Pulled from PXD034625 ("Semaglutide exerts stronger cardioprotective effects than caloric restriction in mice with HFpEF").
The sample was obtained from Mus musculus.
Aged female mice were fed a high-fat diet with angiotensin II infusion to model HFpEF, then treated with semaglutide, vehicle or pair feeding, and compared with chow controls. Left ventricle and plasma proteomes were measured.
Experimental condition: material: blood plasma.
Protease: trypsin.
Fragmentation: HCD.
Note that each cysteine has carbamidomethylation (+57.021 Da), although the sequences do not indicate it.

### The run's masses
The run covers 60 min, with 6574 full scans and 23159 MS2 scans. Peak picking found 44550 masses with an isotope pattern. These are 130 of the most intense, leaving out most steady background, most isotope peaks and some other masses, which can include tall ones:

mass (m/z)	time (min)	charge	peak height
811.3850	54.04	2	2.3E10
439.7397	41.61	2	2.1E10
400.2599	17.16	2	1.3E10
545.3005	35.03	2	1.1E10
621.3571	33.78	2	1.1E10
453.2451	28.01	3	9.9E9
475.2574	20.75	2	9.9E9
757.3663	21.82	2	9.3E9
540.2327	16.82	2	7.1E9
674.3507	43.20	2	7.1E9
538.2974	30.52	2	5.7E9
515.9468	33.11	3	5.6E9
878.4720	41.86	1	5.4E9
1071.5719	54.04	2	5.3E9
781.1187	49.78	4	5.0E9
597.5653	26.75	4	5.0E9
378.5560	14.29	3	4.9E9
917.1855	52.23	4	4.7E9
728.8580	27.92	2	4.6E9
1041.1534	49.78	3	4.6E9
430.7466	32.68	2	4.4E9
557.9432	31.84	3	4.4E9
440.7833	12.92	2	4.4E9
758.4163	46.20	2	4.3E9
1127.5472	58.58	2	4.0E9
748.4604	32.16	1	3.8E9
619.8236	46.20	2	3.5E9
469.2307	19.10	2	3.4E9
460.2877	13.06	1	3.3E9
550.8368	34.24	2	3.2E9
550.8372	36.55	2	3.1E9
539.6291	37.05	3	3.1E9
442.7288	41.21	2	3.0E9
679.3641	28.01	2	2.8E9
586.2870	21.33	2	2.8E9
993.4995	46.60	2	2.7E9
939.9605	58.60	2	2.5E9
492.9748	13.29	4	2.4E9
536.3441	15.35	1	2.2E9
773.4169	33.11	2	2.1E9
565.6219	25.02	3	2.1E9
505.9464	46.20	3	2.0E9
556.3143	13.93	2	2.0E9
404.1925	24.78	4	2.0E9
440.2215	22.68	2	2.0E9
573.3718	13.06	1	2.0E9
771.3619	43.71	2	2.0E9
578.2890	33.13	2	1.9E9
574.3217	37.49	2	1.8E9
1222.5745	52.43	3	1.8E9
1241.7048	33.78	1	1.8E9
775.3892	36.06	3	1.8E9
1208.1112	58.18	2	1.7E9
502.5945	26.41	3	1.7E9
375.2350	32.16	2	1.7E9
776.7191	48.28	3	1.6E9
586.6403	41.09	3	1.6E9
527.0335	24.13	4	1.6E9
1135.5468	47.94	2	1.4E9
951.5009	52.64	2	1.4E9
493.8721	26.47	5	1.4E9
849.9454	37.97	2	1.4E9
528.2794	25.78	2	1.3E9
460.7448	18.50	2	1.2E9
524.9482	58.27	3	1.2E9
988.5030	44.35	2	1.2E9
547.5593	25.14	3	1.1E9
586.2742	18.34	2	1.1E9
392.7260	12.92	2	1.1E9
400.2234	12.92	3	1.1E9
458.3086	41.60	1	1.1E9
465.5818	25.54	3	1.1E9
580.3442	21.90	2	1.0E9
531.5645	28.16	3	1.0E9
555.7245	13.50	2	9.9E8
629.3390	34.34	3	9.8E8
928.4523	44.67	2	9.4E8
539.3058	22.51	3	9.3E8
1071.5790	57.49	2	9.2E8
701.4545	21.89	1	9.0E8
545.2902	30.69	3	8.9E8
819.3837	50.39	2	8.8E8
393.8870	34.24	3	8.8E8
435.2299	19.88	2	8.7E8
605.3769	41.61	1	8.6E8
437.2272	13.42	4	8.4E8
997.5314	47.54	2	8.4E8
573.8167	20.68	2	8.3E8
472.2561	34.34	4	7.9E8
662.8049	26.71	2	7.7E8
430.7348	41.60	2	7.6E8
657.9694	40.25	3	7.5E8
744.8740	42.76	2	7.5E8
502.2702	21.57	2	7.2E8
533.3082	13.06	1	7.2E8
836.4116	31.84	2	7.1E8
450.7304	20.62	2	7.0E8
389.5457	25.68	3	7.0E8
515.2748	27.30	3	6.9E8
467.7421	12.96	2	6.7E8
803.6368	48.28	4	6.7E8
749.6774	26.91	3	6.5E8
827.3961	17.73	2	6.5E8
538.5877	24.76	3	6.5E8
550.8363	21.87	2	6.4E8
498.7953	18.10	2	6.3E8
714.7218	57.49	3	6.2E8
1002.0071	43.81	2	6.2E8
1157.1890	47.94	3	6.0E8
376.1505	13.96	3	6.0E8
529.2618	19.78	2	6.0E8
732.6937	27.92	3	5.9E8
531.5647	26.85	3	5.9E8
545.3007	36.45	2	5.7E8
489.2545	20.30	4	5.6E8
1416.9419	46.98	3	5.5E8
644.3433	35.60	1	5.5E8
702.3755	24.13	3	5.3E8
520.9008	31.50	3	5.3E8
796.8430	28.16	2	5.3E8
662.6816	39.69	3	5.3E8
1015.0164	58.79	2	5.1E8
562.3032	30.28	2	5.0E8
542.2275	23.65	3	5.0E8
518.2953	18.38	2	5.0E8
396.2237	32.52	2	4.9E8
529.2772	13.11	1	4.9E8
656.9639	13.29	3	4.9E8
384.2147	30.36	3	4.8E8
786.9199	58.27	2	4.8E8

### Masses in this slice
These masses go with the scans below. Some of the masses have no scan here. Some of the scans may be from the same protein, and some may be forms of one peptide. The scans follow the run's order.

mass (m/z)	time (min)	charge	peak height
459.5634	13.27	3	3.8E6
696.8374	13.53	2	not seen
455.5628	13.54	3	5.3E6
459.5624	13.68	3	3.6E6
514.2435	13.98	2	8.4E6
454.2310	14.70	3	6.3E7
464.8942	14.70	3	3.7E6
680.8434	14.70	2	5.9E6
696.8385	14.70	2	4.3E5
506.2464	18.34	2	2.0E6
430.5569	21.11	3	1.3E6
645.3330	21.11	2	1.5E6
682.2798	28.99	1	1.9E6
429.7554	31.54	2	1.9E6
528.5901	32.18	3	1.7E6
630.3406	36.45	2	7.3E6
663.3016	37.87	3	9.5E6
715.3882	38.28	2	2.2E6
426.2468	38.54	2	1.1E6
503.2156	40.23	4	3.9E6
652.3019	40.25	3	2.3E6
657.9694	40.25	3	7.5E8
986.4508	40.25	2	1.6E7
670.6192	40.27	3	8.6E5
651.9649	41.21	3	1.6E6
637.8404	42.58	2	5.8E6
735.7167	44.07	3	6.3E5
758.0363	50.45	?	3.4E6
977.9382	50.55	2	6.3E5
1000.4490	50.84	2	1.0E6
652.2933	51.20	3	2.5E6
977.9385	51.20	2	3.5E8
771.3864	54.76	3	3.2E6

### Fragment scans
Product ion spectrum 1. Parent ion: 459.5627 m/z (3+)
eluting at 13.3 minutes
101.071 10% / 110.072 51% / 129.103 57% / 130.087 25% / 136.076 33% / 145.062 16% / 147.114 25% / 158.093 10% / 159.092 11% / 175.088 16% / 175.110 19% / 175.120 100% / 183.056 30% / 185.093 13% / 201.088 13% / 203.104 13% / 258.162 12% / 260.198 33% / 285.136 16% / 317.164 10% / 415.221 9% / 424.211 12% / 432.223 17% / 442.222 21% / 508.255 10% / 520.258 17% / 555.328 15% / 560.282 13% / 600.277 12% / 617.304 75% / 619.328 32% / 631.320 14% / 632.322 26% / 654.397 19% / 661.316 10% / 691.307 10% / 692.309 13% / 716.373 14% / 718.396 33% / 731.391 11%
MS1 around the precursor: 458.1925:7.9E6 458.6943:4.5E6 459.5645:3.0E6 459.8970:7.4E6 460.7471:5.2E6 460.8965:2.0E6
Hits: {"VKW[+15.9949]CAVGQQER": "fair"}
From: Inhibitor of carbonic anhydrase (Inhca, Q9DBD0), if the peptide is right
Annotated peaks:
101.071 10% Q immonium / 110.072 51% n/a / 129.103 57% n/a / 130.087 25% n/a / 136.076 33% n/a / 145.062 16% n/a / 147.114 25% n/a / 158.093 10% y1-NH3 / 159.092 11% W immonium / 175.088 16% n/a / 175.110 19% n/a / 175.120 100% y1 / 183.056 30% n/a / 185.093 13% n/a / 201.088 13% n/a / 203.104 13% n/a / 258.162 12% n/a / 260.198 33% n/a / 285.136 16% n/a / 317.164 10% n/a / 415.221 9% n/a / 424.211 12% n/a / 432.223 17% y3 / 442.222 21% n/a / 508.255 10% n/a / 520.258 17% n/a / 555.328 15% n/a / 560.282 13% y4 / 600.277 12% y5-NH3 / 617.304 75% y5 / 619.328 32% n/a / 631.320 14% n/a / 632.322 26% n/a / 654.397 19% n/a / 661.316 10% b5 / 691.307 10% n/a / 692.309 13% n/a / 716.373 14% y6 / 718.396 33% n/a / 731.391 11% n/a

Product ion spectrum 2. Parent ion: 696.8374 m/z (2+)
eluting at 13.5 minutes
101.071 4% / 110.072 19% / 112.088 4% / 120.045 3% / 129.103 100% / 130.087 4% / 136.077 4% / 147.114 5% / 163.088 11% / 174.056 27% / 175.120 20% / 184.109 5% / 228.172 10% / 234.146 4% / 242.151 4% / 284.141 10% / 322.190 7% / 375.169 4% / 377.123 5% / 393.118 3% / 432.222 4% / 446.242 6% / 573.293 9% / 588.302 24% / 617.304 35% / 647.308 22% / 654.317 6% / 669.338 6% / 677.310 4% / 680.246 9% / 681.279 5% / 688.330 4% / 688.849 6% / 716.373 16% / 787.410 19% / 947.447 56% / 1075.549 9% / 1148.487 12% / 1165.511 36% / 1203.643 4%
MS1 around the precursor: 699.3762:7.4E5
Hits: {"VKW[+31.9898]CAVGQQER": "good"}
From: Inhibitor of carbonic anhydrase (Inhca, Q9DBD0)
Annotated peaks:
101.071 4% Q immonium / 110.072 19% n/a / 112.088 4% R-NH3 immonium / 120.045 3% n/a / 129.103 100% n/a / 130.087 4% n/a / 136.077 4% n/a / 147.114 5% n/a / 163.088 11% n/a / 174.056 27% n/a / 175.120 20% y1 / 184.109 5% n/a / 228.172 10% b2 / 234.146 4% n/a / 242.151 4% n/a / 284.141 10% n/a / 322.190 7% n/a / 375.169 4% n/a / 377.123 5% n/a / 393.118 3% n/a / 432.222 4% y3 / 446.242 6% b3 / 573.293 9% n/a / 588.302 24% n/a / 617.304 35% y5 / 647.308 22% y10++ / 654.317 6% n/a / 669.338 6% n/a / 677.310 4% b5 / 680.246 9% n/a / 681.279 5% n/a / 688.330 4% p-NH3++ / 688.849 6% n/a / 716.373 16% y6 / 787.410 19% y7 / 947.447 56% y8 / 1075.549 9% n/a / 1148.487 12% y9-NH3 / 1165.511 36% y9 / 1203.643 4% n/a

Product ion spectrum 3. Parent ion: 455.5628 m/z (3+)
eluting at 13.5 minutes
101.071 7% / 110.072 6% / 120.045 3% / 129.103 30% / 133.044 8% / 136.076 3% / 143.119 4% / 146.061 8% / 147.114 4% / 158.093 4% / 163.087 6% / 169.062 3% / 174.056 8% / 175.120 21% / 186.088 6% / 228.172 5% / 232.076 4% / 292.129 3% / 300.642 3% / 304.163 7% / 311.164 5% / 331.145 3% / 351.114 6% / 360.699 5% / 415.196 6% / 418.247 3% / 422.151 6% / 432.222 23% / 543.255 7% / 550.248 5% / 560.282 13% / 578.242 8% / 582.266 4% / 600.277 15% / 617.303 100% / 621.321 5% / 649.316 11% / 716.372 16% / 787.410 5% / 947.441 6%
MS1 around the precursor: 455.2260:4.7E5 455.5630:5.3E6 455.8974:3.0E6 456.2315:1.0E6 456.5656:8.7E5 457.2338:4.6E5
Against scan 2, this peptide measures about 27.99 Da lighter. The peaks in common include scan 2's b2, y1, y3, y5, y6, y7 and y8. Moved by the same mass: that scan's b3 to 418.247, b5 to 649.316.
Hits: {"VKW[+3.9949]CAVGQQER": "good"}
From: Inhibitor of carbonic anhydrase (Inhca, Q9DBD0)
Annotated peaks:
101.071 7% Q immonium / 110.072 6% n/a / 120.045 3% n/a / 129.103 30% n/a / 133.044 8% C(cam) immonium / 136.076 3% n/a / 143.119 4% n/a / 146.061 8% n/a / 147.114 4% n/a / 158.093 4% y1-NH3 / 163.087 6% n/a / 169.062 3% n/a / 174.056 8% n/a / 175.120 21% y1 / 186.088 6% GQ internal / 228.172 5% b2 / 232.076 4% CA internal / 292.129 3% n/a / 300.642 3% y5-NH3++ / 304.163 7% y2 / 311.164 5% n/a / 331.145 3% CAV internal / 351.114 6% W[+3.9949]C internal / 360.699 5% n/a / 415.196 6% y3-NH3 / 418.247 3% b3 / 422.151 6% W[+3.9949]CA internal / 432.222 23% y3 / 543.255 7% y4-NH3 / 550.248 5% KW[+3.9949]CA internal / 560.282 13% y4 / 578.242 8% n/a / 582.266 4% n/a / 600.277 15% y5-NH3 / 617.303 100% y5 / 621.321 5% a5 / 649.316 11% b5 / 716.372 16% y6 / 787.410 5% y7 / 947.441 6% y8

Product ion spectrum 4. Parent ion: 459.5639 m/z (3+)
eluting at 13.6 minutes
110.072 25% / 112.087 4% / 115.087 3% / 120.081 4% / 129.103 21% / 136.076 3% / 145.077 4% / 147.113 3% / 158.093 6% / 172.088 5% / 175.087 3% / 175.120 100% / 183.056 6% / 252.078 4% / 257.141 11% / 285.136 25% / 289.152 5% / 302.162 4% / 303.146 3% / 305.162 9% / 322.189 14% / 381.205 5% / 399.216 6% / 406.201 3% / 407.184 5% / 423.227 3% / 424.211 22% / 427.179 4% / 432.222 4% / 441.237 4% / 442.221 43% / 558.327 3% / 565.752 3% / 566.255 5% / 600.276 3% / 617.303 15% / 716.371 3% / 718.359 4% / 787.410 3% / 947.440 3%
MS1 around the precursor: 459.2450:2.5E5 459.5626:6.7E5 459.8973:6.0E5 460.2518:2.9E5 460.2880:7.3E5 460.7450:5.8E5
Compared with scan 3, the neutral mass is about 12.00 Da heavier. The peaks in common include scan 3's y1, y3, y5, y6, y7 and y8.
Hits: {"VKW[+15.9949]CAVGQQER": "fair"}
From: Inhibitor of carbonic anhydrase (Inhca, Q9DBD0), if the peptide is right
Annotated peaks:
110.072 25% n/a / 112.087 4% R-NH3 immonium / 115.087 3% n/a / 120.081 4% n/a / 129.103 21% n/a / 136.076 3% n/a / 145.077 4% n/a / 147.113 3% n/a / 158.093 6% y1-NH3 / 172.088 5% n/a / 175.087 3% n/a / 175.120 100% y1 / 183.056 6% n/a / 252.078 4% n/a / 257.141 11% n/a / 285.136 25% n/a / 289.152 5% n/a / 302.162 4% n/a / 303.146 3% n/a / 305.162 9% n/a / 322.189 14% n/a / 381.205 5% n/a / 399.216 6% n/a / 406.201 3% n/a / 407.184 5% n/a / 423.227 3% n/a / 424.211 22% n/a / 427.179 4% n/a / 432.222 4% y3 / 441.237 4% n/a / 442.221 43% n/a / 558.327 3% n/a / 565.752 3% n/a / 566.255 5% y9-H2O++ / 600.276 3% y5-NH3 / 617.303 15% y5 / 716.371 3% y6 / 718.359 4% n/a / 787.410 3% y7 / 947.440 3% y8

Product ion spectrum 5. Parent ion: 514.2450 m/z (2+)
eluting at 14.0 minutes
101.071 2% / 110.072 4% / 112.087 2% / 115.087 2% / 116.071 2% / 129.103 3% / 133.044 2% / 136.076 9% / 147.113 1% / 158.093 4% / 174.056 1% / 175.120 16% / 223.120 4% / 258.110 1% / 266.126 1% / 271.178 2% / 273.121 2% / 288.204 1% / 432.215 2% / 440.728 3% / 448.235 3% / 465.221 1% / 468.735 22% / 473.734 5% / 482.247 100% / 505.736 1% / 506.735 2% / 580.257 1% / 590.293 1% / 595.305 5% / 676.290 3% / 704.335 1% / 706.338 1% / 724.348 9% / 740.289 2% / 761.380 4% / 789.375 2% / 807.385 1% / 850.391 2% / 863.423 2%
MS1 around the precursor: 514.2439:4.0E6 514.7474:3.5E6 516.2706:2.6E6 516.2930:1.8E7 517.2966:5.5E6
Hits: {"M[+15.9949]REFCIR": "firm"}
From: Bleomycin hydrolase (Blmh, Q8R016)
Annotated peaks:
101.071 2% n/a / 110.072 4% n/a / 112.087 2% R-NH3 immonium / 115.087 2% n/a / 116.071 2% n/a / 129.103 3% n/a / 133.044 2% C(cam) immonium / 136.076 9% n/a / 147.113 1% n/a / 158.093 4% y1-NH3 / 174.056 1% n/a / 175.120 16% y1 / 223.120 4% n/a / 258.110 1% n/a / 266.126 1% n/a / 271.178 2% y2-NH3 / 273.121 2% n/a / 288.204 1% y2 / 432.215 2% y6-NH3++ / 440.728 3% y6++ / 448.235 3% y3 / 465.221 1% n/a / 468.735 22% n/a / 473.734 5% n/a / 482.247 100% p-CH4SO++ / 505.736 1% p-NH3++ / 506.735 2% n/a / 580.257 1% b4 / 590.293 1% n/a / 595.305 5% y4 / 676.290 3% b5-CH4SO / 704.335 1% n/a / 706.338 1% y5-H2O / 724.348 9% y5 / 740.289 2% b5 / 761.380 4% n/a / 789.375 2% b6-CH4SO / 807.385 1% n/a / 850.391 2% n/a / 863.423 2% y6-NH3

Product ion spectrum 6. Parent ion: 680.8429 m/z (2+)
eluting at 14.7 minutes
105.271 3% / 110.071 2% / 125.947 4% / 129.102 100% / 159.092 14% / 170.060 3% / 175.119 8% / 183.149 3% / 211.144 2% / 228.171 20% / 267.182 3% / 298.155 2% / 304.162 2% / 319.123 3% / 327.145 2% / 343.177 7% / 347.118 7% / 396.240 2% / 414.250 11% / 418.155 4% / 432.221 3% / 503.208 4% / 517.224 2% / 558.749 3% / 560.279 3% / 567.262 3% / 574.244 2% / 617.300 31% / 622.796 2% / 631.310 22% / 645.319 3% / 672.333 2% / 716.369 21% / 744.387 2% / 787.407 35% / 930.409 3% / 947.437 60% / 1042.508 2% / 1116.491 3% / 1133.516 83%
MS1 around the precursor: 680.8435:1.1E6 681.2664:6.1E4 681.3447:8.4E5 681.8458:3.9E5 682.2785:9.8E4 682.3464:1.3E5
Compared with scan 3, the neutral mass is about 4.00 Da lighter. The peaks in common include that scan's y1, y2, y3, y4, y5, y6, y7 and y8. Moved by the same mass: that scan's b3 to 414.250, b5 to 645.319.
Hits: {"VKWCAVGQQER": "firm"}
From: Inhibitor of carbonic anhydrase (Inhca, Q9DBD0)
Annotated peaks:
105.271 3% n/a / 110.071 2% n/a / 125.947 4% n/a / 129.102 100% n/a / 159.092 14% W immonium / 170.060 3% n/a / 175.119 8% y1 / 183.149 3% n/a / 211.144 2% b2-NH3 / 228.171 20% b2 / 267.182 3% n/a / 298.155 2% n/a / 304.162 2% y2 / 319.123 3% WC-CO internal / 327.145 2% n/a / 343.177 7% n/a / 347.118 7% WC internal / 396.240 2% b3-H2O / 414.250 11% b3 / 418.155 4% WCA internal / 432.221 3% y3 / 503.208 4% n/a / 517.224 2% WCAV internal / 558.749 3% y9-NH3++ / 560.279 3% y4 / 567.262 3% y9++ / 574.244 2% n/a / 617.300 31% y5 / 622.796 2% y10-NH3++ / 631.310 22% y10++ / 645.319 3% b5 / 672.333 2% p-NH3++ / 716.369 21% y6 / 744.387 2% b6 / 787.407 35% y7 / 930.409 3% y8-NH3 / 947.437 60% y8 / 1042.508 2% n/a / 1116.491 3% y9-NH3 / 1133.516 83% y9

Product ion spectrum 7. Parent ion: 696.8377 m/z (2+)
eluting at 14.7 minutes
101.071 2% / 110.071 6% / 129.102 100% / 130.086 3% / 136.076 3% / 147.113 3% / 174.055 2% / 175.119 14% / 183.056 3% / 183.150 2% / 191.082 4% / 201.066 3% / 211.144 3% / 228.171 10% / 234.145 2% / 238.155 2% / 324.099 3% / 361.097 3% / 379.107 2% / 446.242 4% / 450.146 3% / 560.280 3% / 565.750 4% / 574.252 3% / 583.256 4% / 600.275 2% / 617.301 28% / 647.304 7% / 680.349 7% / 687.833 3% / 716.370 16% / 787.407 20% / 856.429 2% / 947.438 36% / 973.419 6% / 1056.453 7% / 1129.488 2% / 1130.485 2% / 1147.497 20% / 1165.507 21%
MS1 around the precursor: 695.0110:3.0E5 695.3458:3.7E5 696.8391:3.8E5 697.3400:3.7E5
The same precursor as scan 2. Shared peaks include scan 2's b3, y1, y5, y6, y7, y8, y9 and y10++.
Hits: {"VKW[+31.9898]CAVGQQER": "good"}
From: Inhibitor of carbonic anhydrase (Inhca, Q9DBD0)
Annotated peaks:
101.071 2% Q immonium / 110.071 6% n/a / 129.102 100% n/a / 130.086 3% n/a / 136.076 3% n/a / 147.113 3% n/a / 174.055 2% n/a / 175.119 14% y1 / 183.056 3% n/a / 183.150 2% n/a / 191.082 4% n/a / 201.066 3% n/a / 211.144 3% b2-NH3 / 228.171 10% b2 / 234.145 2% n/a / 238.155 2% n/a / 324.099 3% n/a / 361.097 3% n/a / 379.107 2% W[+31.9898]C internal / 446.242 4% b3 / 450.146 3% W[+31.9898]CA internal / 560.280 3% y4 / 565.750 4% n/a / 574.252 3% y9-H2O++ / 583.256 4% y9++ / 600.275 2% y5-NH3 / 617.301 28% y5 / 647.304 7% y10++ / 680.349 7% n/a / 687.833 3% p-H2O++ / 716.370 16% y6 / 787.407 20% y7 / 856.429 2% n/a / 947.438 36% y8 / 973.419 6% n/a / 1056.453 7% n/a / 1129.488 2% n/a / 1130.485 2% n/a / 1147.497 20% y9-H2O / 1165.507 21% y9

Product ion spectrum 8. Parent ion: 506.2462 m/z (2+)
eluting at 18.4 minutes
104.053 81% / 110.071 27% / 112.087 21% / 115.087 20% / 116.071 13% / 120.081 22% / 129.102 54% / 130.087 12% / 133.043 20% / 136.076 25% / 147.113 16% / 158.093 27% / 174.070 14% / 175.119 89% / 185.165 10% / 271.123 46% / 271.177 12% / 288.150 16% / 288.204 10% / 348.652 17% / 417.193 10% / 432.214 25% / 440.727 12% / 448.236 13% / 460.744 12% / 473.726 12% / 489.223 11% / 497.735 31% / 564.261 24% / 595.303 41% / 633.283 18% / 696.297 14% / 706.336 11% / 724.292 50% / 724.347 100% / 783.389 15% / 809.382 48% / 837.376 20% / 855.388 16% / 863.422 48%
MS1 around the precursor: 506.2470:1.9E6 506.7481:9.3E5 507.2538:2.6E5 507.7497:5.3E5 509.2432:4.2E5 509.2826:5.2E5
Compared with scan 5, this peptide measures about 16.00 Da lighter. Recurring here: scan 5's y1, y2, y3, y4, y5 and y6++. Shifted by that mass: that scan's b4 to 564.261, b5 to 724.292.
Hits: {"MREFCIR": "firm"}
From: Bleomycin hydrolase (Blmh, Q8R016)
Annotated peaks:
104.053 81% M immonium / 110.071 27% n/a / 112.087 21% R-NH3 immonium / 115.087 20% n/a / 116.071 13% n/a / 120.081 22% F immonium / 129.102 54% n/a / 130.087 12% n/a / 133.043 20% C(cam) immonium / 136.076 25% n/a / 147.113 16% n/a / 158.093 27% y1-NH3 / 174.070 14% n/a / 175.119 89% y1 / 185.165 10% n/a / 271.123 46% b2-NH3 / 271.177 12% y2-NH3 / 288.150 16% b2 / 288.204 10% y2 / 348.652 17% n/a / 417.193 10% b3 / 432.214 25% y6-NH3++ / 440.727 12% y6++ / 448.236 13% y3 / 460.744 12% n/a / 473.726 12% n/a / 489.223 11% n/a / 497.735 31% p-NH3++ / 564.261 24% b4 / 595.303 41% y4 / 633.283 18% n/a / 696.297 14% a5 / 706.336 11% y5-H2O / 724.292 50% b5 / 724.347 100% y5 / 783.389 15% n/a / 809.382 48% a6 / 837.376 20% b6 / 855.388 16% n/a / 863.422 48% y6-NH3

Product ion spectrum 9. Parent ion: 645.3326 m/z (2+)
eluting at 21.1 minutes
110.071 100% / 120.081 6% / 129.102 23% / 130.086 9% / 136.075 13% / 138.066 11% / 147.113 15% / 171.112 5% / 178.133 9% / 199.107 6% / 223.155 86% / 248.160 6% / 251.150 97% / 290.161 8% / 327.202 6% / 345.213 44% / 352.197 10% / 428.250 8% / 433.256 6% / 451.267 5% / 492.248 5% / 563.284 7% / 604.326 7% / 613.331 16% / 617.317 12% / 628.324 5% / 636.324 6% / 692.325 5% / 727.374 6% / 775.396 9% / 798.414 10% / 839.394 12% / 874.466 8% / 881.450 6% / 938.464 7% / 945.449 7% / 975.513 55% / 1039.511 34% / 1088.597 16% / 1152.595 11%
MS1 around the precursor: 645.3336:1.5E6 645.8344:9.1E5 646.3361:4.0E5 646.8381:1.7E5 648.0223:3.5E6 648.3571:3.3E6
Hits: {"HLTVFEAM[+15.9949]PTK": "firm"}
From: Inhibitor of carbonic anhydrase (Inhca, Q9DBD0)
Annotated peaks:
110.071 100% H immonium / 120.081 6% F immonium / 129.102 23% y1-H2O / 130.086 9% y1-NH3 / 136.075 13% n/a / 138.066 11% n/a / 147.113 15% y1 / 171.112 5% PT-CO internal / 178.133 9% n/a / 199.107 6% PT internal / 223.155 86% a2 / 248.160 6% y2 / 251.150 97% b2 / 290.161 8% n/a / 327.202 6% y3-H2O / 345.213 44% y3 / 352.197 10% b3 / 428.250 8% y4-CH4SO / 433.256 6% b4-H2O / 451.267 5% b4 / 492.248 5% y4 / 563.284 7% y5 / 604.326 7% n/a / 613.331 16% p-CH4SO++ / 617.317 12% n/a / 628.324 5% n/a / 636.324 6% p-H2O++ / 692.325 5% y6 / 727.374 6% b6 / 775.396 9% y7-CH4SO / 798.414 10% b7 / 839.394 12% y7 / 874.466 8% y8-CH4SO / 881.450 6% b8-CH4SO / 938.464 7% y8 / 945.449 7% b8 / 975.513 55% y9-CH4SO / 1039.511 34% y9 / 1088.597 16% y10-CH4SO / 1152.595 11% y10

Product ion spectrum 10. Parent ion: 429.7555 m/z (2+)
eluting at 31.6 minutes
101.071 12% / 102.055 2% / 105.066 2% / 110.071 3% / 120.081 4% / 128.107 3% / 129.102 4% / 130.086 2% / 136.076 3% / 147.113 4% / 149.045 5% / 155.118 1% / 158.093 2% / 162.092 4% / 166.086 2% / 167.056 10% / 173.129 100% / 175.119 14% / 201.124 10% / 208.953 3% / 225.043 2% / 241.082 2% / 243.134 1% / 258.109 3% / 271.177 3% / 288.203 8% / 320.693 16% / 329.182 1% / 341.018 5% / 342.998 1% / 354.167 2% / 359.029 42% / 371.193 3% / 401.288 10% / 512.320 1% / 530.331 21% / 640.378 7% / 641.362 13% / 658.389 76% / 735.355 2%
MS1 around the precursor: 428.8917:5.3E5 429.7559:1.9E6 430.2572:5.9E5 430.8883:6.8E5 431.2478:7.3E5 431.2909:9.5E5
Hits: {"SIQELLR": "firm"}
From: Inhibitor of carbonic anhydrase (Inhca, Q9DBD0) (or a close relative)
Annotated peaks:
101.071 12% Q immonium / 102.055 2% E immonium / 105.066 2% n/a / 110.071 3% n/a / 120.081 4% n/a / 128.107 3% n/a / 129.102 4% n/a / 130.086 2% n/a / 136.076 3% n/a / 147.113 4% n/a / 149.045 5% n/a / 155.118 1% n/a / 158.093 2% y1-NH3 / 162.092 4% n/a / 166.086 2% n/a / 167.056 10% n/a / 173.129 100% a2 / 175.119 14% y1 / 201.124 10% b2 / 208.953 3% n/a / 225.043 2% n/a / 241.082 2% n/a / 243.134 1% EL internal / 258.109 3% QE internal / 271.177 3% y2-NH3 / 288.203 8% y2 / 320.693 16% y5-H2O++ / 329.182 1% b3 / 341.018 5% n/a / 342.998 1% n/a / 354.167 2% n/a / 359.029 42% n/a / 371.193 3% IQE internal / 401.288 10% y3 / 512.320 1% y4-H2O / 530.331 21% y4 / 640.378 7% y5-H2O / 641.362 13% y5-NH3 / 658.389 76% y5 / 735.355 2% n/a

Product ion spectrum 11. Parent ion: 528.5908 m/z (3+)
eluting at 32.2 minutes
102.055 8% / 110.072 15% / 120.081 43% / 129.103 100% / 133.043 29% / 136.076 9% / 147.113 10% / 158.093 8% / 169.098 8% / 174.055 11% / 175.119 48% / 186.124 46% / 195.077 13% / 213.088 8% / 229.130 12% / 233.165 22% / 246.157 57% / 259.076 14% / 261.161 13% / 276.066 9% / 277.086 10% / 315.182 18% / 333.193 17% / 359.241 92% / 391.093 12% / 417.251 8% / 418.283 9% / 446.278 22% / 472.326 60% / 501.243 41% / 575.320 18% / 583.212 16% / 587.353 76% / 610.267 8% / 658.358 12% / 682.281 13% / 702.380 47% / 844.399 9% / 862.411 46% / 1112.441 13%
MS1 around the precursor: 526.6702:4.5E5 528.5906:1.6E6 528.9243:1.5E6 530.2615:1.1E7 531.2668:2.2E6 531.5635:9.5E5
Hits: {"GKFLEM[+15.9949]CDDLLAR": "firm"}
From: Heat shock 70 kDa protein 4 (Hspa4, Q61316)
Annotated peaks:
102.055 8% E immonium / 110.072 15% n/a / 120.081 43% F immonium / 129.103 100% n/a / 133.043 29% C(cam) immonium / 136.076 9% n/a / 147.113 10% n/a / 158.093 8% y1-NH3 / 169.098 8% b2-NH3 / 174.055 11% n/a / 175.119 48% y1 / 186.124 46% b2 / 195.077 13% n/a / 213.088 8% n/a / 229.130 12% y2-NH3 / 233.165 22% FL-CO internal / 246.157 57% y2 / 259.076 14% EM[+15.9949]-H2O internal / 261.161 13% FL internal / 276.066 9% CD internal / 277.086 10% EM[+15.9949] internal / 315.182 18% b3-H2O / 333.193 17% b3 / 359.241 92% y3 / 391.093 12% CDD internal / 417.251 8% n/a / 418.283 9% a4 / 446.278 22% b4 / 472.326 60% y4 / 501.243 41% n/a / 575.320 18% b5 / 583.212 16% n/a / 587.353 76% y5 / 610.267 8% n/a / 658.358 12% b6-CH4SO / 682.281 13% n/a / 702.380 47% y6 / 844.399 9% y7-H2O / 862.411 46% y7 / 1112.441 13% b9

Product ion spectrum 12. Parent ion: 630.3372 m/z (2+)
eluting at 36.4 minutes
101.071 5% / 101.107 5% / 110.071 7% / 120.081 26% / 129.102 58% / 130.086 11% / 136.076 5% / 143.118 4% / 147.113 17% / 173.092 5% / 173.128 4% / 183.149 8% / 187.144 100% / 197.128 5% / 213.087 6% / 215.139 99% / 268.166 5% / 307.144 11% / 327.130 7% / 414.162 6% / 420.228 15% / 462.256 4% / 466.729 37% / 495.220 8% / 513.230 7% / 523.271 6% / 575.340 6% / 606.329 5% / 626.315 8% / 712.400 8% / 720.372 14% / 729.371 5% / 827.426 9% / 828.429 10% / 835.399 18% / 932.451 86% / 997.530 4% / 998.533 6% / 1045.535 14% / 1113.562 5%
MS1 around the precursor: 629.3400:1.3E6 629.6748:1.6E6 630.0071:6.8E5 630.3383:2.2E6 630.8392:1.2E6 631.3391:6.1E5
Hits: {"TLLPDNSVLCK": "firm"}
From: Oncostatin-M-specific receptor subunit beta (Osmr, O70458)
Annotated peaks:
101.071 5% n/a / 101.107 5% K immonium / 110.071 7% n/a / 120.081 26% n/a / 129.102 58% y1-H2O / 130.086 11% y1-NH3 / 136.076 5% n/a / 143.118 4% n/a / 147.113 17% y1 / 173.092 5% n/a / 173.128 4% n/a / 183.149 8% n/a / 187.144 100% a2 / 197.128 5% b2-H2O / 213.087 6% PD internal / 215.139 99% b2 / 268.166 5% n/a / 307.144 11% y2 / 327.130 7% PDN internal / 414.162 6% PDNS internal / 420.228 15% y3 / 462.256 4% n/a / 466.729 37% y8++ / 495.220 8% n/a / 513.230 7% PDNSV internal / 523.271 6% y9++ / 575.340 6% n/a / 606.329 5% y5 / 626.315 8% PDNSVL internal / 712.400 8% n/a / 720.372 14% y6 / 729.371 5% n/a / 827.426 9% n/a / 828.429 10% n/a / 835.399 18% y7 / 932.451 86% y8 / 997.530 4% n/a / 998.533 6% n/a / 1045.535 14% y9 / 1113.562 5% b10

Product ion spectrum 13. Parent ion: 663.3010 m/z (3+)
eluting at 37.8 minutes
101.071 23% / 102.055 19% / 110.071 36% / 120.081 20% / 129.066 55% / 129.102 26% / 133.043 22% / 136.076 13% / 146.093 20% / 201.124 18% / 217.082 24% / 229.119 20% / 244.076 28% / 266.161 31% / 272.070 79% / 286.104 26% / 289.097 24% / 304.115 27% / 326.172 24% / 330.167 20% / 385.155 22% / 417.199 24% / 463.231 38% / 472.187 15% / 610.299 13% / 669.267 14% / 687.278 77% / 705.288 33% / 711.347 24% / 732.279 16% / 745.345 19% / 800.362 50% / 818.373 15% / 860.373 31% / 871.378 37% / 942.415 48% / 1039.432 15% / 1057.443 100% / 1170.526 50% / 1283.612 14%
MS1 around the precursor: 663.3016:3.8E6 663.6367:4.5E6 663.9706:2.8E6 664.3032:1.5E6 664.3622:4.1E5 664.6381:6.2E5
Hits: no confident match

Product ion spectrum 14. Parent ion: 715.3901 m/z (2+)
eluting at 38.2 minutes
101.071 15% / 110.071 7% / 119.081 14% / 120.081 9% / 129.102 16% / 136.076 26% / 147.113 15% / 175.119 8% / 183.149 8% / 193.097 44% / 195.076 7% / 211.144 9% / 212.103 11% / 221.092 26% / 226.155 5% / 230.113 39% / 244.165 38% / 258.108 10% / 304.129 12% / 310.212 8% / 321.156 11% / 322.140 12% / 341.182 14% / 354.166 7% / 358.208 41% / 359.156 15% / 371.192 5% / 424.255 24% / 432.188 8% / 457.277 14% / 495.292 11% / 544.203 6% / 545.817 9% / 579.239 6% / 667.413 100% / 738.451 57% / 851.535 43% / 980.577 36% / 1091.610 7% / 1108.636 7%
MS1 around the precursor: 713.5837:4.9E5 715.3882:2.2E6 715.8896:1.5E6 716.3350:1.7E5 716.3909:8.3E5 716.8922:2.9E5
Hits: {"GYTQELAPLVNPK": "firm"}
From: Oncostatin-M-specific receptor subunit beta (Osmr, O70458)
Annotated peaks:
101.071 15% Q immonium / 110.071 7% n/a / 119.081 14% n/a / 120.081 9% n/a / 129.102 16% y1-H2O / 136.076 26% Y immonium / 147.113 15% y1 / 175.119 8% n/a / 183.149 8% PL-CO internal / 193.097 44% a2 / 195.076 7% n/a / 211.144 9% PL internal / 212.103 11% NP internal / 221.092 26% b2 / 226.155 5% y2-H2O / 230.113 39% TQ internal / 244.165 38% y2 / 258.108 10% QE internal / 304.129 12% b3-H2O / 310.212 8% PLV internal / 321.156 11% n/a / 322.140 12% b3 / 341.182 14% y3-NH3 / 354.166 7% n/a / 358.208 41% y3 / 359.156 15% TQE internal / 371.192 5% QEL internal / 424.255 24% PLVN internal / 432.188 8% b4-H2O / 457.277 14% y4 / 495.292 11% n/a / 544.203 6% n/a / 545.817 9% y10-H2O++ / 579.239 6% b5 / 667.413 100% y6 / 738.451 57% y7 / 851.535 43% y8 / 980.577 36% y9 / 1091.610 7% y10-NH3 / 1108.636 7% y10

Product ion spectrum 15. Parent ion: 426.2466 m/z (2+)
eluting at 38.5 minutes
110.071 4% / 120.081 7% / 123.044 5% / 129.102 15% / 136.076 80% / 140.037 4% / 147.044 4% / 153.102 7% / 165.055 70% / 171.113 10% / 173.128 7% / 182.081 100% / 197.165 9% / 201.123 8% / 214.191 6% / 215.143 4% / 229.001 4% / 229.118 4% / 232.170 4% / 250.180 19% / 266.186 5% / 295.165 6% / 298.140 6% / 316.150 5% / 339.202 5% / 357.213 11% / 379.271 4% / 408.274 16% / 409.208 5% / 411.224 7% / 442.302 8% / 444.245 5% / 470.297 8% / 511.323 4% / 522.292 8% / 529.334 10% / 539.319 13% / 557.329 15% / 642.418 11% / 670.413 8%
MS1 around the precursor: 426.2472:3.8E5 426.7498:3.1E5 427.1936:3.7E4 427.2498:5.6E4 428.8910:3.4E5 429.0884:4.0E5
Hits: {"KIDISLY": "good"}
From: Inhibitor of carbonic anhydrase (Inhca, Q9DBD0)
Annotated peaks:
110.071 4% n/a / 120.081 7% n/a / 123.044 5% n/a / 129.102 15% n/a / 136.076 80% Y immonium / 140.037 4% n/a / 147.044 4% n/a / 153.102 7% n/a / 165.055 70% n/a / 171.113 10% n/a / 173.128 7% IS-CO internal / 182.081 100% y1 / 197.165 9% n/a / 201.123 8% IS internal / 214.191 6% a2 / 215.143 4% n/a / 229.001 4% n/a / 229.118 4% ID internal / 232.170 4% n/a / 250.180 19% n/a / 266.186 5% n/a / 295.165 6% y2 / 298.140 6% DIS-H2O internal / 316.150 5% DIS internal / 339.202 5% b3-H2O / 357.213 11% b3 / 379.271 4% n/a / 408.274 16% n/a / 409.208 5% n/a / 411.224 7% n/a / 442.302 8% a4 / 444.245 5% n/a / 470.297 8% b4 / 511.323 4% n/a / 522.292 8% n/a / 529.334 10% a5 / 539.319 13% b5-H2O / 557.329 15% b5 / 642.418 11% a6 / 670.413 8% b6

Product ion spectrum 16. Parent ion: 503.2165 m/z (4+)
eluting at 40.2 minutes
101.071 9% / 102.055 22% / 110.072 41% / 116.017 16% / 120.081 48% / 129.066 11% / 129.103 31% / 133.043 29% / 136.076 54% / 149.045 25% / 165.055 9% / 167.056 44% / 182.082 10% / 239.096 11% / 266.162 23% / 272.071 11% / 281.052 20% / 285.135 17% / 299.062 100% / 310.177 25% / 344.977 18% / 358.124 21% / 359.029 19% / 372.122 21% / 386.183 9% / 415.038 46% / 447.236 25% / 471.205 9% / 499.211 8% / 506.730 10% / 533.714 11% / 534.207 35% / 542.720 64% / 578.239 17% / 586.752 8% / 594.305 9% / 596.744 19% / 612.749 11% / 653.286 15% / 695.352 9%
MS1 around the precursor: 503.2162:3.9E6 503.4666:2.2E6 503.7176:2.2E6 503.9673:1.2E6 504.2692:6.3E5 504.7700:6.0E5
Hits: unassigned

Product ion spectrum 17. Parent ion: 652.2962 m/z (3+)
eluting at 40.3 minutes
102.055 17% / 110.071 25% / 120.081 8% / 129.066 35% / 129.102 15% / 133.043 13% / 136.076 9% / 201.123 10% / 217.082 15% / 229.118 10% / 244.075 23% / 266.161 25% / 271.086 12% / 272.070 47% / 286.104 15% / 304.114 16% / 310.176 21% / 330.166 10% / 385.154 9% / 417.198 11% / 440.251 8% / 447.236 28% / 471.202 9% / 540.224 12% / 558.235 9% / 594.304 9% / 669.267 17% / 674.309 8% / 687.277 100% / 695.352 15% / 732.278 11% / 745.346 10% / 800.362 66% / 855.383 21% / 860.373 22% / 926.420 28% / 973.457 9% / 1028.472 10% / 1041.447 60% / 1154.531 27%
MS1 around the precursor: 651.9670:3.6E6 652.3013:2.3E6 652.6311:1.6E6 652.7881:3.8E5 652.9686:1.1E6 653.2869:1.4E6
Hits: {"[-17.0265]-QCLSSELLDACTFHKY": "firm"}
From: Inhibitor of carbonic anhydrase (Inhca, Q9DBD0)
Annotated peaks:
102.055 17% E immonium / 110.071 25% H immonium / 120.081 8% F immonium / 129.066 35% n/a / 129.102 15% n/a / 133.043 13% C(cam) immonium / 136.076 9% Y immonium / 201.123 10% n/a / 217.082 15% n/a / 229.118 10% n/a / 244.075 23% a2 / 266.161 25% n/a / 271.086 12% n/a / 272.070 47% b2 / 286.104 15% SSE-H2O internal / 304.114 16% SSE internal / 310.176 21% y2 / 330.166 10% SEL internal / 385.154 9% b3 / 417.198 11% LSSE internal / 440.251 8% n/a / 447.236 28% y3 / 471.202 9% n/a / 540.224 12% n/a / 558.235 9% n/a / 594.304 9% y4 / 669.267 17% n/a / 674.309 8% n/a / 687.277 100% n/a / 695.352 15% y5 / 732.278 11% n/a / 745.346 10% n/a / 800.362 66% n/a / 855.383 21% y6 / 860.373 22% n/a / 926.420 28% y7 / 973.457 9% n/a / 1028.472 10% n/a / 1041.447 60% y8 / 1154.531 27% y9

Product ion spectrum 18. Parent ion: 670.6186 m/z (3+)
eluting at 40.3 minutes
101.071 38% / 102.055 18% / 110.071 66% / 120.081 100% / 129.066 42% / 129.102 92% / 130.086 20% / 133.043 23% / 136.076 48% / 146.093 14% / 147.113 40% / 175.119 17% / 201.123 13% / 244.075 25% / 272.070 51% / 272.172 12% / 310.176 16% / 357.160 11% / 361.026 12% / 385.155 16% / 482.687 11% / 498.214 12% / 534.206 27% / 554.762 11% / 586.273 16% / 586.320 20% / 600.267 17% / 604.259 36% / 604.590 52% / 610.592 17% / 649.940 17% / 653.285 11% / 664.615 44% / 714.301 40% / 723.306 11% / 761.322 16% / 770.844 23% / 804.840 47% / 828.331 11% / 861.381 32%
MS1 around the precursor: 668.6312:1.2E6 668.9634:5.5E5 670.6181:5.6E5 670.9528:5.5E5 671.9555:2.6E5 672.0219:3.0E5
Hits: {"QCLSSELLDACTFHKY with a calcium ion in place of two protons (+37.947 Da) (unlocalised)": "tentative"}
From: Inhibitor of carbonic anhydrase (Inhca, Q9DBD0), if the peptide is right
Annotated peaks:
101.071 38% a1 / 102.055 18% E immonium / 110.071 66% H immonium / 120.081 100% F immonium / 129.066 42% n/a / 129.102 92% n/a / 130.086 20% n/a / 133.043 23% C(cam) immonium / 136.076 48% Y immonium / 146.093 14% n/a / 147.113 40% n/a / 175.119 17% n/a / 201.123 13% LS internal / 244.075 25% n/a / 272.070 51% b2-NH3 / 272.172 12% n/a / 310.176 16% y2 / 357.160 11% n/a / 361.026 12% n/a / 385.155 16% b3-NH3 / 482.687 11% n/a / 498.214 12% n/a / 534.206 27% n/a / 554.762 11% n/a / 586.273 16% n/a / 586.320 20% n/a / 600.267 17% n/a / 604.259 36% n/a / 604.590 52% n/a / 610.592 17% n/a / 649.940 17% n/a / 653.285 11% y10++ / 664.615 44% p-H2O+++ / 714.301 40% n/a / 723.306 11% n/a / 761.322 16% y12++ / 770.844 23% n/a / 804.840 47% y13++ / 828.331 11% n/a / 861.381 32% y14++

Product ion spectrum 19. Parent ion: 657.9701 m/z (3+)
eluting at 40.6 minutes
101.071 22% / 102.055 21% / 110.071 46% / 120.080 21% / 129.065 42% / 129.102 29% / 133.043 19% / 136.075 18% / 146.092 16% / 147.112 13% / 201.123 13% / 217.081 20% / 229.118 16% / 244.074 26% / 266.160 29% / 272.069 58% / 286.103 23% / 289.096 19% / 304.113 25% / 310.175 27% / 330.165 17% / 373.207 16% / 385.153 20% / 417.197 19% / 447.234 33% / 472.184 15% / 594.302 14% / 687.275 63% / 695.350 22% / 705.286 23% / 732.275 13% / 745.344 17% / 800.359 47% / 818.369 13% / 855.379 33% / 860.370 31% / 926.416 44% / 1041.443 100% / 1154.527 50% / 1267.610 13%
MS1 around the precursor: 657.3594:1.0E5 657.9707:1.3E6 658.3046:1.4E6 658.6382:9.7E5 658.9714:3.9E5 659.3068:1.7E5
Relative to scan 17, this peptide measures about 17.02 Da heavier. The peaks in common include that scan's y2, y3, y4, y5, y6, y7, y8 and y9. Moved by the same mass: that scan's b2 to 289.096.
Hits: {"QCLSSELLDACTFHKY": "firm"}
From: Inhibitor of carbonic anhydrase (Inhca, Q9DBD0)
Annotated peaks:
101.071 22% a1 / 102.055 21% E immonium / 110.071 46% H immonium / 120.080 21% F immonium / 129.065 42% n/a / 129.102 29% n/a / 133.043 19% C(cam) immonium / 136.075 18% Y immonium / 146.092 16% n/a / 147.112 13% n/a / 201.123 13% LS internal / 217.081 20% SE internal / 229.118 16% LD internal / 244.074 26% n/a / 266.160 29% HK internal / 272.069 58% b2-NH3 / 286.103 23% SSE-H2O internal / 289.096 19% b2 / 304.113 25% SSE internal / 310.175 27% y2 / 330.165 17% SEL internal / 373.207 16% n/a / 385.153 20% b3-NH3 / 417.197 19% LSSE internal / 447.234 33% y3 / 472.184 15% b4-NH3 / 594.302 14% y4 / 687.275 63% b6-H2O / 695.350 22% y5 / 705.286 23% b6 / 732.275 13% n/a / 745.344 17% n/a / 800.359 47% b7-H2O / 818.369 13% b7 / 855.379 33% y6 / 860.370 31% n/a / 926.416 44% y7 / 1041.443 100% y8 / 1154.527 50% y9 / 1267.610 13% y10

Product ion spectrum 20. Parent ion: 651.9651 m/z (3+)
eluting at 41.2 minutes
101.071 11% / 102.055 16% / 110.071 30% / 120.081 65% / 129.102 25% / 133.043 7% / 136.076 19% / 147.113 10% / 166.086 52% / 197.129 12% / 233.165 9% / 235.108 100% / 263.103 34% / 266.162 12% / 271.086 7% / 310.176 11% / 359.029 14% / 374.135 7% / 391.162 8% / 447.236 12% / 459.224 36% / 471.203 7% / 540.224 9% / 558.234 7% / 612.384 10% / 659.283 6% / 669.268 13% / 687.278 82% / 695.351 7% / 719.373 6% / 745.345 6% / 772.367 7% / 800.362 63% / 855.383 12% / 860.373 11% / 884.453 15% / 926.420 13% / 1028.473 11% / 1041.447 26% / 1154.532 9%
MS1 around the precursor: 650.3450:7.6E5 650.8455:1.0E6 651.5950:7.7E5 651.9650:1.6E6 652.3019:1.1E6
Hits: {"QCLSS[-18.0106]ELLDACTFHKY": "tentative", "QCLS[-18.0106]SELLDACTFHKY": "speculative", "QCLSSE[-18.0106]LLDACTFHKY": "speculative"}
From: Inhibitor of carbonic anhydrase (Inhca, Q9DBD0)
Annotated peaks for the leading candidate:
101.071 11% a1 / 102.055 16% E immonium / 110.071 30% H immonium / 120.081 65% F immonium / 129.102 25% n/a / 133.043 7% C(cam) immonium / 136.076 19% Y immonium / 147.113 10% n/a / 166.086 52% n/a / 197.129 12% n/a / 233.165 9% n/a / 235.108 100% n/a / 263.103 34% n/a / 266.162 12% HK internal / 271.086 7% b2-H2O / 310.176 11% y2 / 359.029 14% n/a / 374.135 7% n/a / 391.162 8% n/a / 447.236 12% y3 / 459.224 36% n/a / 471.203 7% b4-H2O / 540.224 9% b5-H2O / 558.234 7% b5 / 612.384 10% n/a / 659.283 6% a6 / 669.268 13% b6-H2O / 687.278 82% b6 / 695.351 7% y5 / 719.373 6% n/a / 745.345 6% n/a / 772.367 7% a7 / 800.362 63% b7 / 855.383 12% y6 / 860.373 11% n/a / 884.453 15% n/a / 926.420 13% y7 / 1028.473 11% b9 / 1041.447 26% y8 / 1154.532 9% y9

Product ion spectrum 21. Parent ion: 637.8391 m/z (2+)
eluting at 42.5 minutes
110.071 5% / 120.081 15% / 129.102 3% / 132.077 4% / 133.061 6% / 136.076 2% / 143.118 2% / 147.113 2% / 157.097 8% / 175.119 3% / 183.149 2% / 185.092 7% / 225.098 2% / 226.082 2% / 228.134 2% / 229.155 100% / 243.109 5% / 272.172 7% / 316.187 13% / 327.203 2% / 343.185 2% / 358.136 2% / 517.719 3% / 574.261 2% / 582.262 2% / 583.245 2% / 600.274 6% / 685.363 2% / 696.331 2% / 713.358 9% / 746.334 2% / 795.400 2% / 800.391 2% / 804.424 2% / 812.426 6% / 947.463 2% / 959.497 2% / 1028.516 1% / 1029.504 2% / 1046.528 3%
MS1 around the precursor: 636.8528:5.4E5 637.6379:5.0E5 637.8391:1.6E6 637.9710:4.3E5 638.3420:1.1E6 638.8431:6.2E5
Hits: no confident match

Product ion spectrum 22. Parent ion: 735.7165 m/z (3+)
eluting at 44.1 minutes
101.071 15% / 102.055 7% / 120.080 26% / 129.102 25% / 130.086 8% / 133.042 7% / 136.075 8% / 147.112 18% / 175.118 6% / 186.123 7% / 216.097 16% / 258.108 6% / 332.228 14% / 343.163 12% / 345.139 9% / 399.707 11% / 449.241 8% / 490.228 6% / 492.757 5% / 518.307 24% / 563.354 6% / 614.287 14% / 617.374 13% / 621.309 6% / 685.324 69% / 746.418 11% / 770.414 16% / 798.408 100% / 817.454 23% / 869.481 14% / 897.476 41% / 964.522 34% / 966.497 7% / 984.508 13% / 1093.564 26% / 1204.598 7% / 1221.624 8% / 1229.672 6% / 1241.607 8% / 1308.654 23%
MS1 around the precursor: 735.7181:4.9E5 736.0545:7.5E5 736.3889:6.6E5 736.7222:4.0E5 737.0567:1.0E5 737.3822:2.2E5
Hits: {"RQEEAALVSQEFAEVWGKK": "firm"}
From: Angiotensin-converting enzyme (Ace, P09470)
Annotated peaks:
101.071 15% Q immonium / 102.055 7% E immonium / 120.080 26% F immonium / 129.102 25% y1-H2O / 130.086 8% y1-NH3 / 133.042 7% n/a / 136.075 8% n/a / 147.112 18% y1 / 175.118 6% n/a / 186.123 7% GK internal / 216.097 16% SQ internal / 258.108 6% QE internal / 332.228 14% y3 / 343.163 12% b6++ / 345.139 9% SQE internal / 399.707 11% b7++ / 449.241 8% b8++ / 490.228 6% n/a / 492.757 5% b9++ / 518.307 24% y4 / 563.354 6% n/a / 614.287 14% b5 / 617.374 13% y5 / 621.309 6% b11++ / 685.324 69% b6 / 746.418 11% y6 / 770.414 16% a7 / 798.408 100% b7 / 817.454 23% y7 / 869.481 14% a8 / 897.476 41% b8 / 964.522 34% y8 / 966.497 7% b9-H2O / 984.508 13% b9 / 1093.564 26% y9 / 1204.598 7% y10-NH3 / 1221.624 8% y10 / 1229.672 6% n/a / 1241.607 8% b11 / 1308.654 23% y11

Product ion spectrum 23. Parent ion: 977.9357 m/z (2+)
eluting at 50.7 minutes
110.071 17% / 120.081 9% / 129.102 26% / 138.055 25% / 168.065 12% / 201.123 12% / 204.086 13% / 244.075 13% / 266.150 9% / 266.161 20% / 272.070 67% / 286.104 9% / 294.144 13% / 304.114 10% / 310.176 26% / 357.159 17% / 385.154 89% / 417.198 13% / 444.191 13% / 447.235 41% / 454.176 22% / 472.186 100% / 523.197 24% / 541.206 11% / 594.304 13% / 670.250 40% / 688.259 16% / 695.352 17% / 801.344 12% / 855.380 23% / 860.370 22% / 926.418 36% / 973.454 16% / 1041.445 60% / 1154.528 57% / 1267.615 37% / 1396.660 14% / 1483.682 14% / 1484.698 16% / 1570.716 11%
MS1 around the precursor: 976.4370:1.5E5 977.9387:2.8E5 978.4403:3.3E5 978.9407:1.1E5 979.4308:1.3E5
Same neutral mass as scan 17, at another charge, but 10 min later. Recurring here: scan 17's y2, y3, y4, y5, y6, y7, y8 and y9.
Hits: {"[-17.0265]-QCLSSELLDACTFHKY": "firm"}
From: Inhibitor of carbonic anhydrase (Inhca, Q9DBD0)
Annotated peaks:
110.071 17% H immonium / 120.081 9% F immonium / 129.102 26% n/a / 138.055 25% n/a / 168.065 12% n/a / 201.123 12% LS internal / 204.086 13% n/a / 244.075 13% a2 / 266.150 9% n/a / 266.161 20% HK internal / 272.070 67% b2 / 286.104 9% SSE-H2O internal / 294.144 13% n/a / 304.114 10% SSE internal / 310.176 26% y2 / 357.159 17% a3 / 385.154 89% b3 / 417.198 13% LSSE internal / 444.191 13% a4 / 447.235 41% y3 / 454.176 22% b4-H2O / 472.186 100% b4 / 523.197 24% n/a / 541.206 11% b5-H2O / 594.304 13% y4 / 670.250 40% b6-H2O / 688.259 16% b6 / 695.352 17% y5 / 801.344 12% b7 / 855.380 23% y6 / 860.370 22% n/a / 926.418 36% y7 / 973.454 16% n/a / 1041.445 60% y8 / 1154.528 57% y9 / 1267.615 37% y10 / 1396.660 14% y11 / 1483.682 14% y12 / 1484.698 16% y12 13C / 1570.716 11% y13

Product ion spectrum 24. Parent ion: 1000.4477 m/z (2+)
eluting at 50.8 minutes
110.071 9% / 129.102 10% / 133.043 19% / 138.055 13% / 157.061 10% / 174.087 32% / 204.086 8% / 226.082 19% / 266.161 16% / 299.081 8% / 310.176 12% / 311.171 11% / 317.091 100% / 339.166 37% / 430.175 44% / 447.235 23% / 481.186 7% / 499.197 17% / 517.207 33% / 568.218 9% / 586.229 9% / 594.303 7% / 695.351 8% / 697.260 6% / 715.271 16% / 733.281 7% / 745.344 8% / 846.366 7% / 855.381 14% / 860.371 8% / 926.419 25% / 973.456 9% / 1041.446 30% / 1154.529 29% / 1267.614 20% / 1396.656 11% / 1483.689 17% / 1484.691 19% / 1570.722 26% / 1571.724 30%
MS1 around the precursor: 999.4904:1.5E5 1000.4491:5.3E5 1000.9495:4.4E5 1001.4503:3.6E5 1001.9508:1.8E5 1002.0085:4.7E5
Compared with scan 19, this peptide measures about 27.99 Da heavier. Shared peaks include that scan's y3, y4, y5, y6, y7, y8, y9 and y10. Moved by the same mass: scan 19's b2 to 317.091, b6 to 733.281, b7 to 846.366.
Hits: {"[+27.9949]-QCLSSELLDACTFHKY": "good"}
From: Inhibitor of carbonic anhydrase (Inhca, Q9DBD0)
Annotated peaks:
110.071 9% H immonium / 129.102 10% n/a / 133.043 19% C(cam) immonium / 138.055 13% n/a / 157.061 10% b1 / 174.087 32% n/a / 204.086 8% n/a / 226.082 19% n/a / 266.161 16% HK internal / 299.081 8% b2-H2O / 310.176 12% y2 / 311.171 11% n/a / 317.091 100% b2 / 339.166 37% n/a / 430.175 44% b3 / 447.235 23% y3 / 481.186 7% n/a / 499.197 17% b4-H2O / 517.207 33% b4 / 568.218 9% n/a / 586.229 9% b5-H2O / 594.303 7% y4 / 695.351 8% y5 / 697.260 6% n/a / 715.271 16% b6-H2O / 733.281 7% b6 / 745.344 8% n/a / 846.366 7% b7 / 855.381 14% y6 / 860.371 8% n/a / 926.419 25% y7 / 973.456 9% n/a / 1041.446 30% y8 / 1154.529 29% y9 / 1267.614 20% y10 / 1396.656 11% y11 / 1483.689 17% y12 / 1484.691 19% y12 13C / 1570.722 26% y13 / 1571.724 30% y13 13C

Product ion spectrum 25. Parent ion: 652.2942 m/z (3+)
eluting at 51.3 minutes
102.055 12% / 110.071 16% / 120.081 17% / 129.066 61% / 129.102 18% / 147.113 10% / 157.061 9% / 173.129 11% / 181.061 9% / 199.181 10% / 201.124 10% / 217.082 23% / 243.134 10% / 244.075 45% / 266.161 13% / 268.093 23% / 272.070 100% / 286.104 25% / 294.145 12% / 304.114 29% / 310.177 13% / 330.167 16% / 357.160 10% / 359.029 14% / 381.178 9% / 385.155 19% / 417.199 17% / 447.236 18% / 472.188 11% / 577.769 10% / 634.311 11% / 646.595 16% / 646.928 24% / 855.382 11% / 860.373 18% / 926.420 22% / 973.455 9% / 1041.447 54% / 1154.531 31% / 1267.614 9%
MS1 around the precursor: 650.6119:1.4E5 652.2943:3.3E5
The same neutral mass as scan 23, at another charge. Recurring here: scan 23's b4, y2, y3, y6, y7, y8, y9 and y10.
Hits: {"[-17.0265]-QCLSSELLDACTFHKY": "firm"}
From: Inhibitor of carbonic anhydrase (Inhca, Q9DBD0)
Annotated peaks:
102.055 12% E immonium / 110.071 16% H immonium / 120.081 17% F immonium / 129.066 61% n/a / 129.102 18% n/a / 147.113 10% n/a / 157.061 9% n/a / 173.129 11% LS-CO internal / 181.061 9% n/a / 199.181 10% n/a / 201.124 10% LS internal / 217.082 23% SE internal / 243.134 10% EL internal / 244.075 45% a2 / 266.161 13% HK internal / 268.093 23% n/a / 272.070 100% b2 / 286.104 25% SSE-H2O internal / 294.145 12% n/a / 304.114 29% SSE internal / 310.177 13% y2 / 330.167 16% SEL internal / 357.160 10% a3 / 359.029 14% n/a / 381.178 9% n/a / 385.155 19% b3 / 417.199 17% LSSE internal / 447.236 18% y3 / 472.188 11% b4 / 577.769 10% y9++ / 634.311 11% y10++ / 646.595 16% n/a / 646.928 24% n/a / 855.382 11% y6 / 860.373 18% n/a / 926.420 22% y7 / 973.455 9% n/a / 1041.447 54% y8 / 1154.531 31% y9 / 1267.614 9% y10

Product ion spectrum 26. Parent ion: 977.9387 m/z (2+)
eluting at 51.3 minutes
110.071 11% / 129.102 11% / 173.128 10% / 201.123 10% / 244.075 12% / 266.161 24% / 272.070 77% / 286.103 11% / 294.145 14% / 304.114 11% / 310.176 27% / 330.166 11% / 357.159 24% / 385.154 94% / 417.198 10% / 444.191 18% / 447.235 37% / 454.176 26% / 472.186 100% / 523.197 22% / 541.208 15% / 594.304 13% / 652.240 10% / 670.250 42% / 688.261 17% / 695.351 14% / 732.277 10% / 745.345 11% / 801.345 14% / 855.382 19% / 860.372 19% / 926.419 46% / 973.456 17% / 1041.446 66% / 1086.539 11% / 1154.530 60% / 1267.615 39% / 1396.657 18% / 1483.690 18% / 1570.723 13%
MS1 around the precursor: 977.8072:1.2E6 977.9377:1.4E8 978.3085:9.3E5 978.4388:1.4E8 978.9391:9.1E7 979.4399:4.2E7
Same neutral mass as scan 25, at another charge and at about the same time. Recurring here: that scan's b4, y2, y3, y6, y7, y8, y9 and y10.
Hits: {"[-17.0265]-QCLSSELLDACTFHKY": "firm"}
From: Inhibitor of carbonic anhydrase (Inhca, Q9DBD0)
Annotated peaks:
110.071 11% H immonium / 129.102 11% n/a / 173.128 10% LS-CO internal / 201.123 10% LS internal / 244.075 12% a2 / 266.161 24% HK internal / 272.070 77% b2 / 286.103 11% SSE-H2O internal / 294.145 14% n/a / 304.114 11% SSE internal / 310.176 27% y2 / 330.166 11% SEL internal / 357.159 24% a3 / 385.154 94% b3 / 417.198 10% LSSE internal / 444.191 18% a4 / 447.235 37% y3 / 454.176 26% b4-H2O / 472.186 100% b4 / 523.197 22% n/a / 541.208 15% b5-H2O / 594.304 13% y4 / 652.240 10% n/a / 670.250 42% b6-H2O / 688.261 17% b6 / 695.351 14% y5 / 732.277 10% n/a / 745.345 11% n/a / 801.345 14% b7 / 855.382 19% y6 / 860.372 19% n/a / 926.419 46% y7 / 973.456 17% n/a / 1041.446 66% y8 / 1086.539 11% n/a / 1154.530 60% y9 / 1267.615 39% y10 / 1396.657 18% y11 / 1483.690 18% y12 / 1570.723 13% y13

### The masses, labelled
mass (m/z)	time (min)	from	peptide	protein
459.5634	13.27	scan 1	VKW[+15.9949]CAVGQQER (uncertain)	Inhca, if the peptide is right
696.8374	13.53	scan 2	VKW[+31.9898]CAVGQQER	Inhca
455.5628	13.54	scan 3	VKW[+3.9949]CAVGQQER	Inhca
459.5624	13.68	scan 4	VKW[+15.9949]CAVGQQER (uncertain)	Inhca, if the peptide is right
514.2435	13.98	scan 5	M[+15.9949]REFCIR	Blmh
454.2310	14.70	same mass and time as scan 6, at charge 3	VKWCAVGQQER	Inhca
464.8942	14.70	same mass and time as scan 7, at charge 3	VKW[+31.9898]CAVGQQER	Inhca
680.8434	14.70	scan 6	VKWCAVGQQER	Inhca
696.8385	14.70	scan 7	VKW[+31.9898]CAVGQQER	Inhca
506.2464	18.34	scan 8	MREFCIR	Blmh
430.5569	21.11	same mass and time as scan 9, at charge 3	HLTVFEAM[+15.9949]PTK	Inhca
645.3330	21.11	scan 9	HLTVFEAM[+15.9949]PTK	Inhca
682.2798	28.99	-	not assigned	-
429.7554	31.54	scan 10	SIQELLR	Inhca (or a close relative)
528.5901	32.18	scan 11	GKFLEM[+15.9949]CDDLLAR	Hspa4
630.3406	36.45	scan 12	TLLPDNSVLCK	Osmr
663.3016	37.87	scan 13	not assigned	-
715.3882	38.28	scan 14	GYTQELAPLVNPK	Osmr
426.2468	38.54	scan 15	KIDISLY	Inhca
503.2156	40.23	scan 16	not assigned	-
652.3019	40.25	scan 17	[-17.0265]-QCLSSELLDACTFHKY	Inhca
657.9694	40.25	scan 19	QCLSSELLDACTFHKY	Inhca
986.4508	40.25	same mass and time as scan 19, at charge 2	QCLSSELLDACTFHKY	Inhca
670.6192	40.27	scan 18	QCLSSELLDACTFHKY with a calcium ion in place of two protons (+37.947 Da) (unlocalised) (only a guess)	Inhca, if the peptide is right
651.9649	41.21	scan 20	QCLSS[-18.0106]ELLDACTFHKY (site uncertain)	Inhca
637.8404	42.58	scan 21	not assigned	-
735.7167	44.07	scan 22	RQEEAALVSQEFAEVWGKK	Ace
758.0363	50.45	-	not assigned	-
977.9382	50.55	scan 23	[-17.0265]-QCLSSELLDACTFHKY	Inhca
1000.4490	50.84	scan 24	[+27.9949]-QCLSSELLDACTFHKY	Inhca
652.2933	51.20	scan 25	[-17.0265]-QCLSSELLDACTFHKY	Inhca
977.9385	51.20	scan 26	[-17.0265]-QCLSSELLDACTFHKY	Inhca
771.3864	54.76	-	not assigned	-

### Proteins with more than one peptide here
- Scans 2, 3, 6, 7, 9, 10, 15, 17, 19, 20, 23, 24, 25 and 26: 5 peptides of Inhibitor of carbonic anhydrase (Inhca, Q9DBD0). These scans cover residues 226-236, 281-287, 327-333, 355-365 and 685-700 of its 700 residues. 1 of the peptides could also come from a close relative. Scans 1, 4 and 18 may belong here too.
- Scans 12 and 14: 2 peptides of Oncostatin-M-specific receptor subunit beta (Osmr, O70458). These scans cover residues 615-627 and 675-685 of its 971 residues.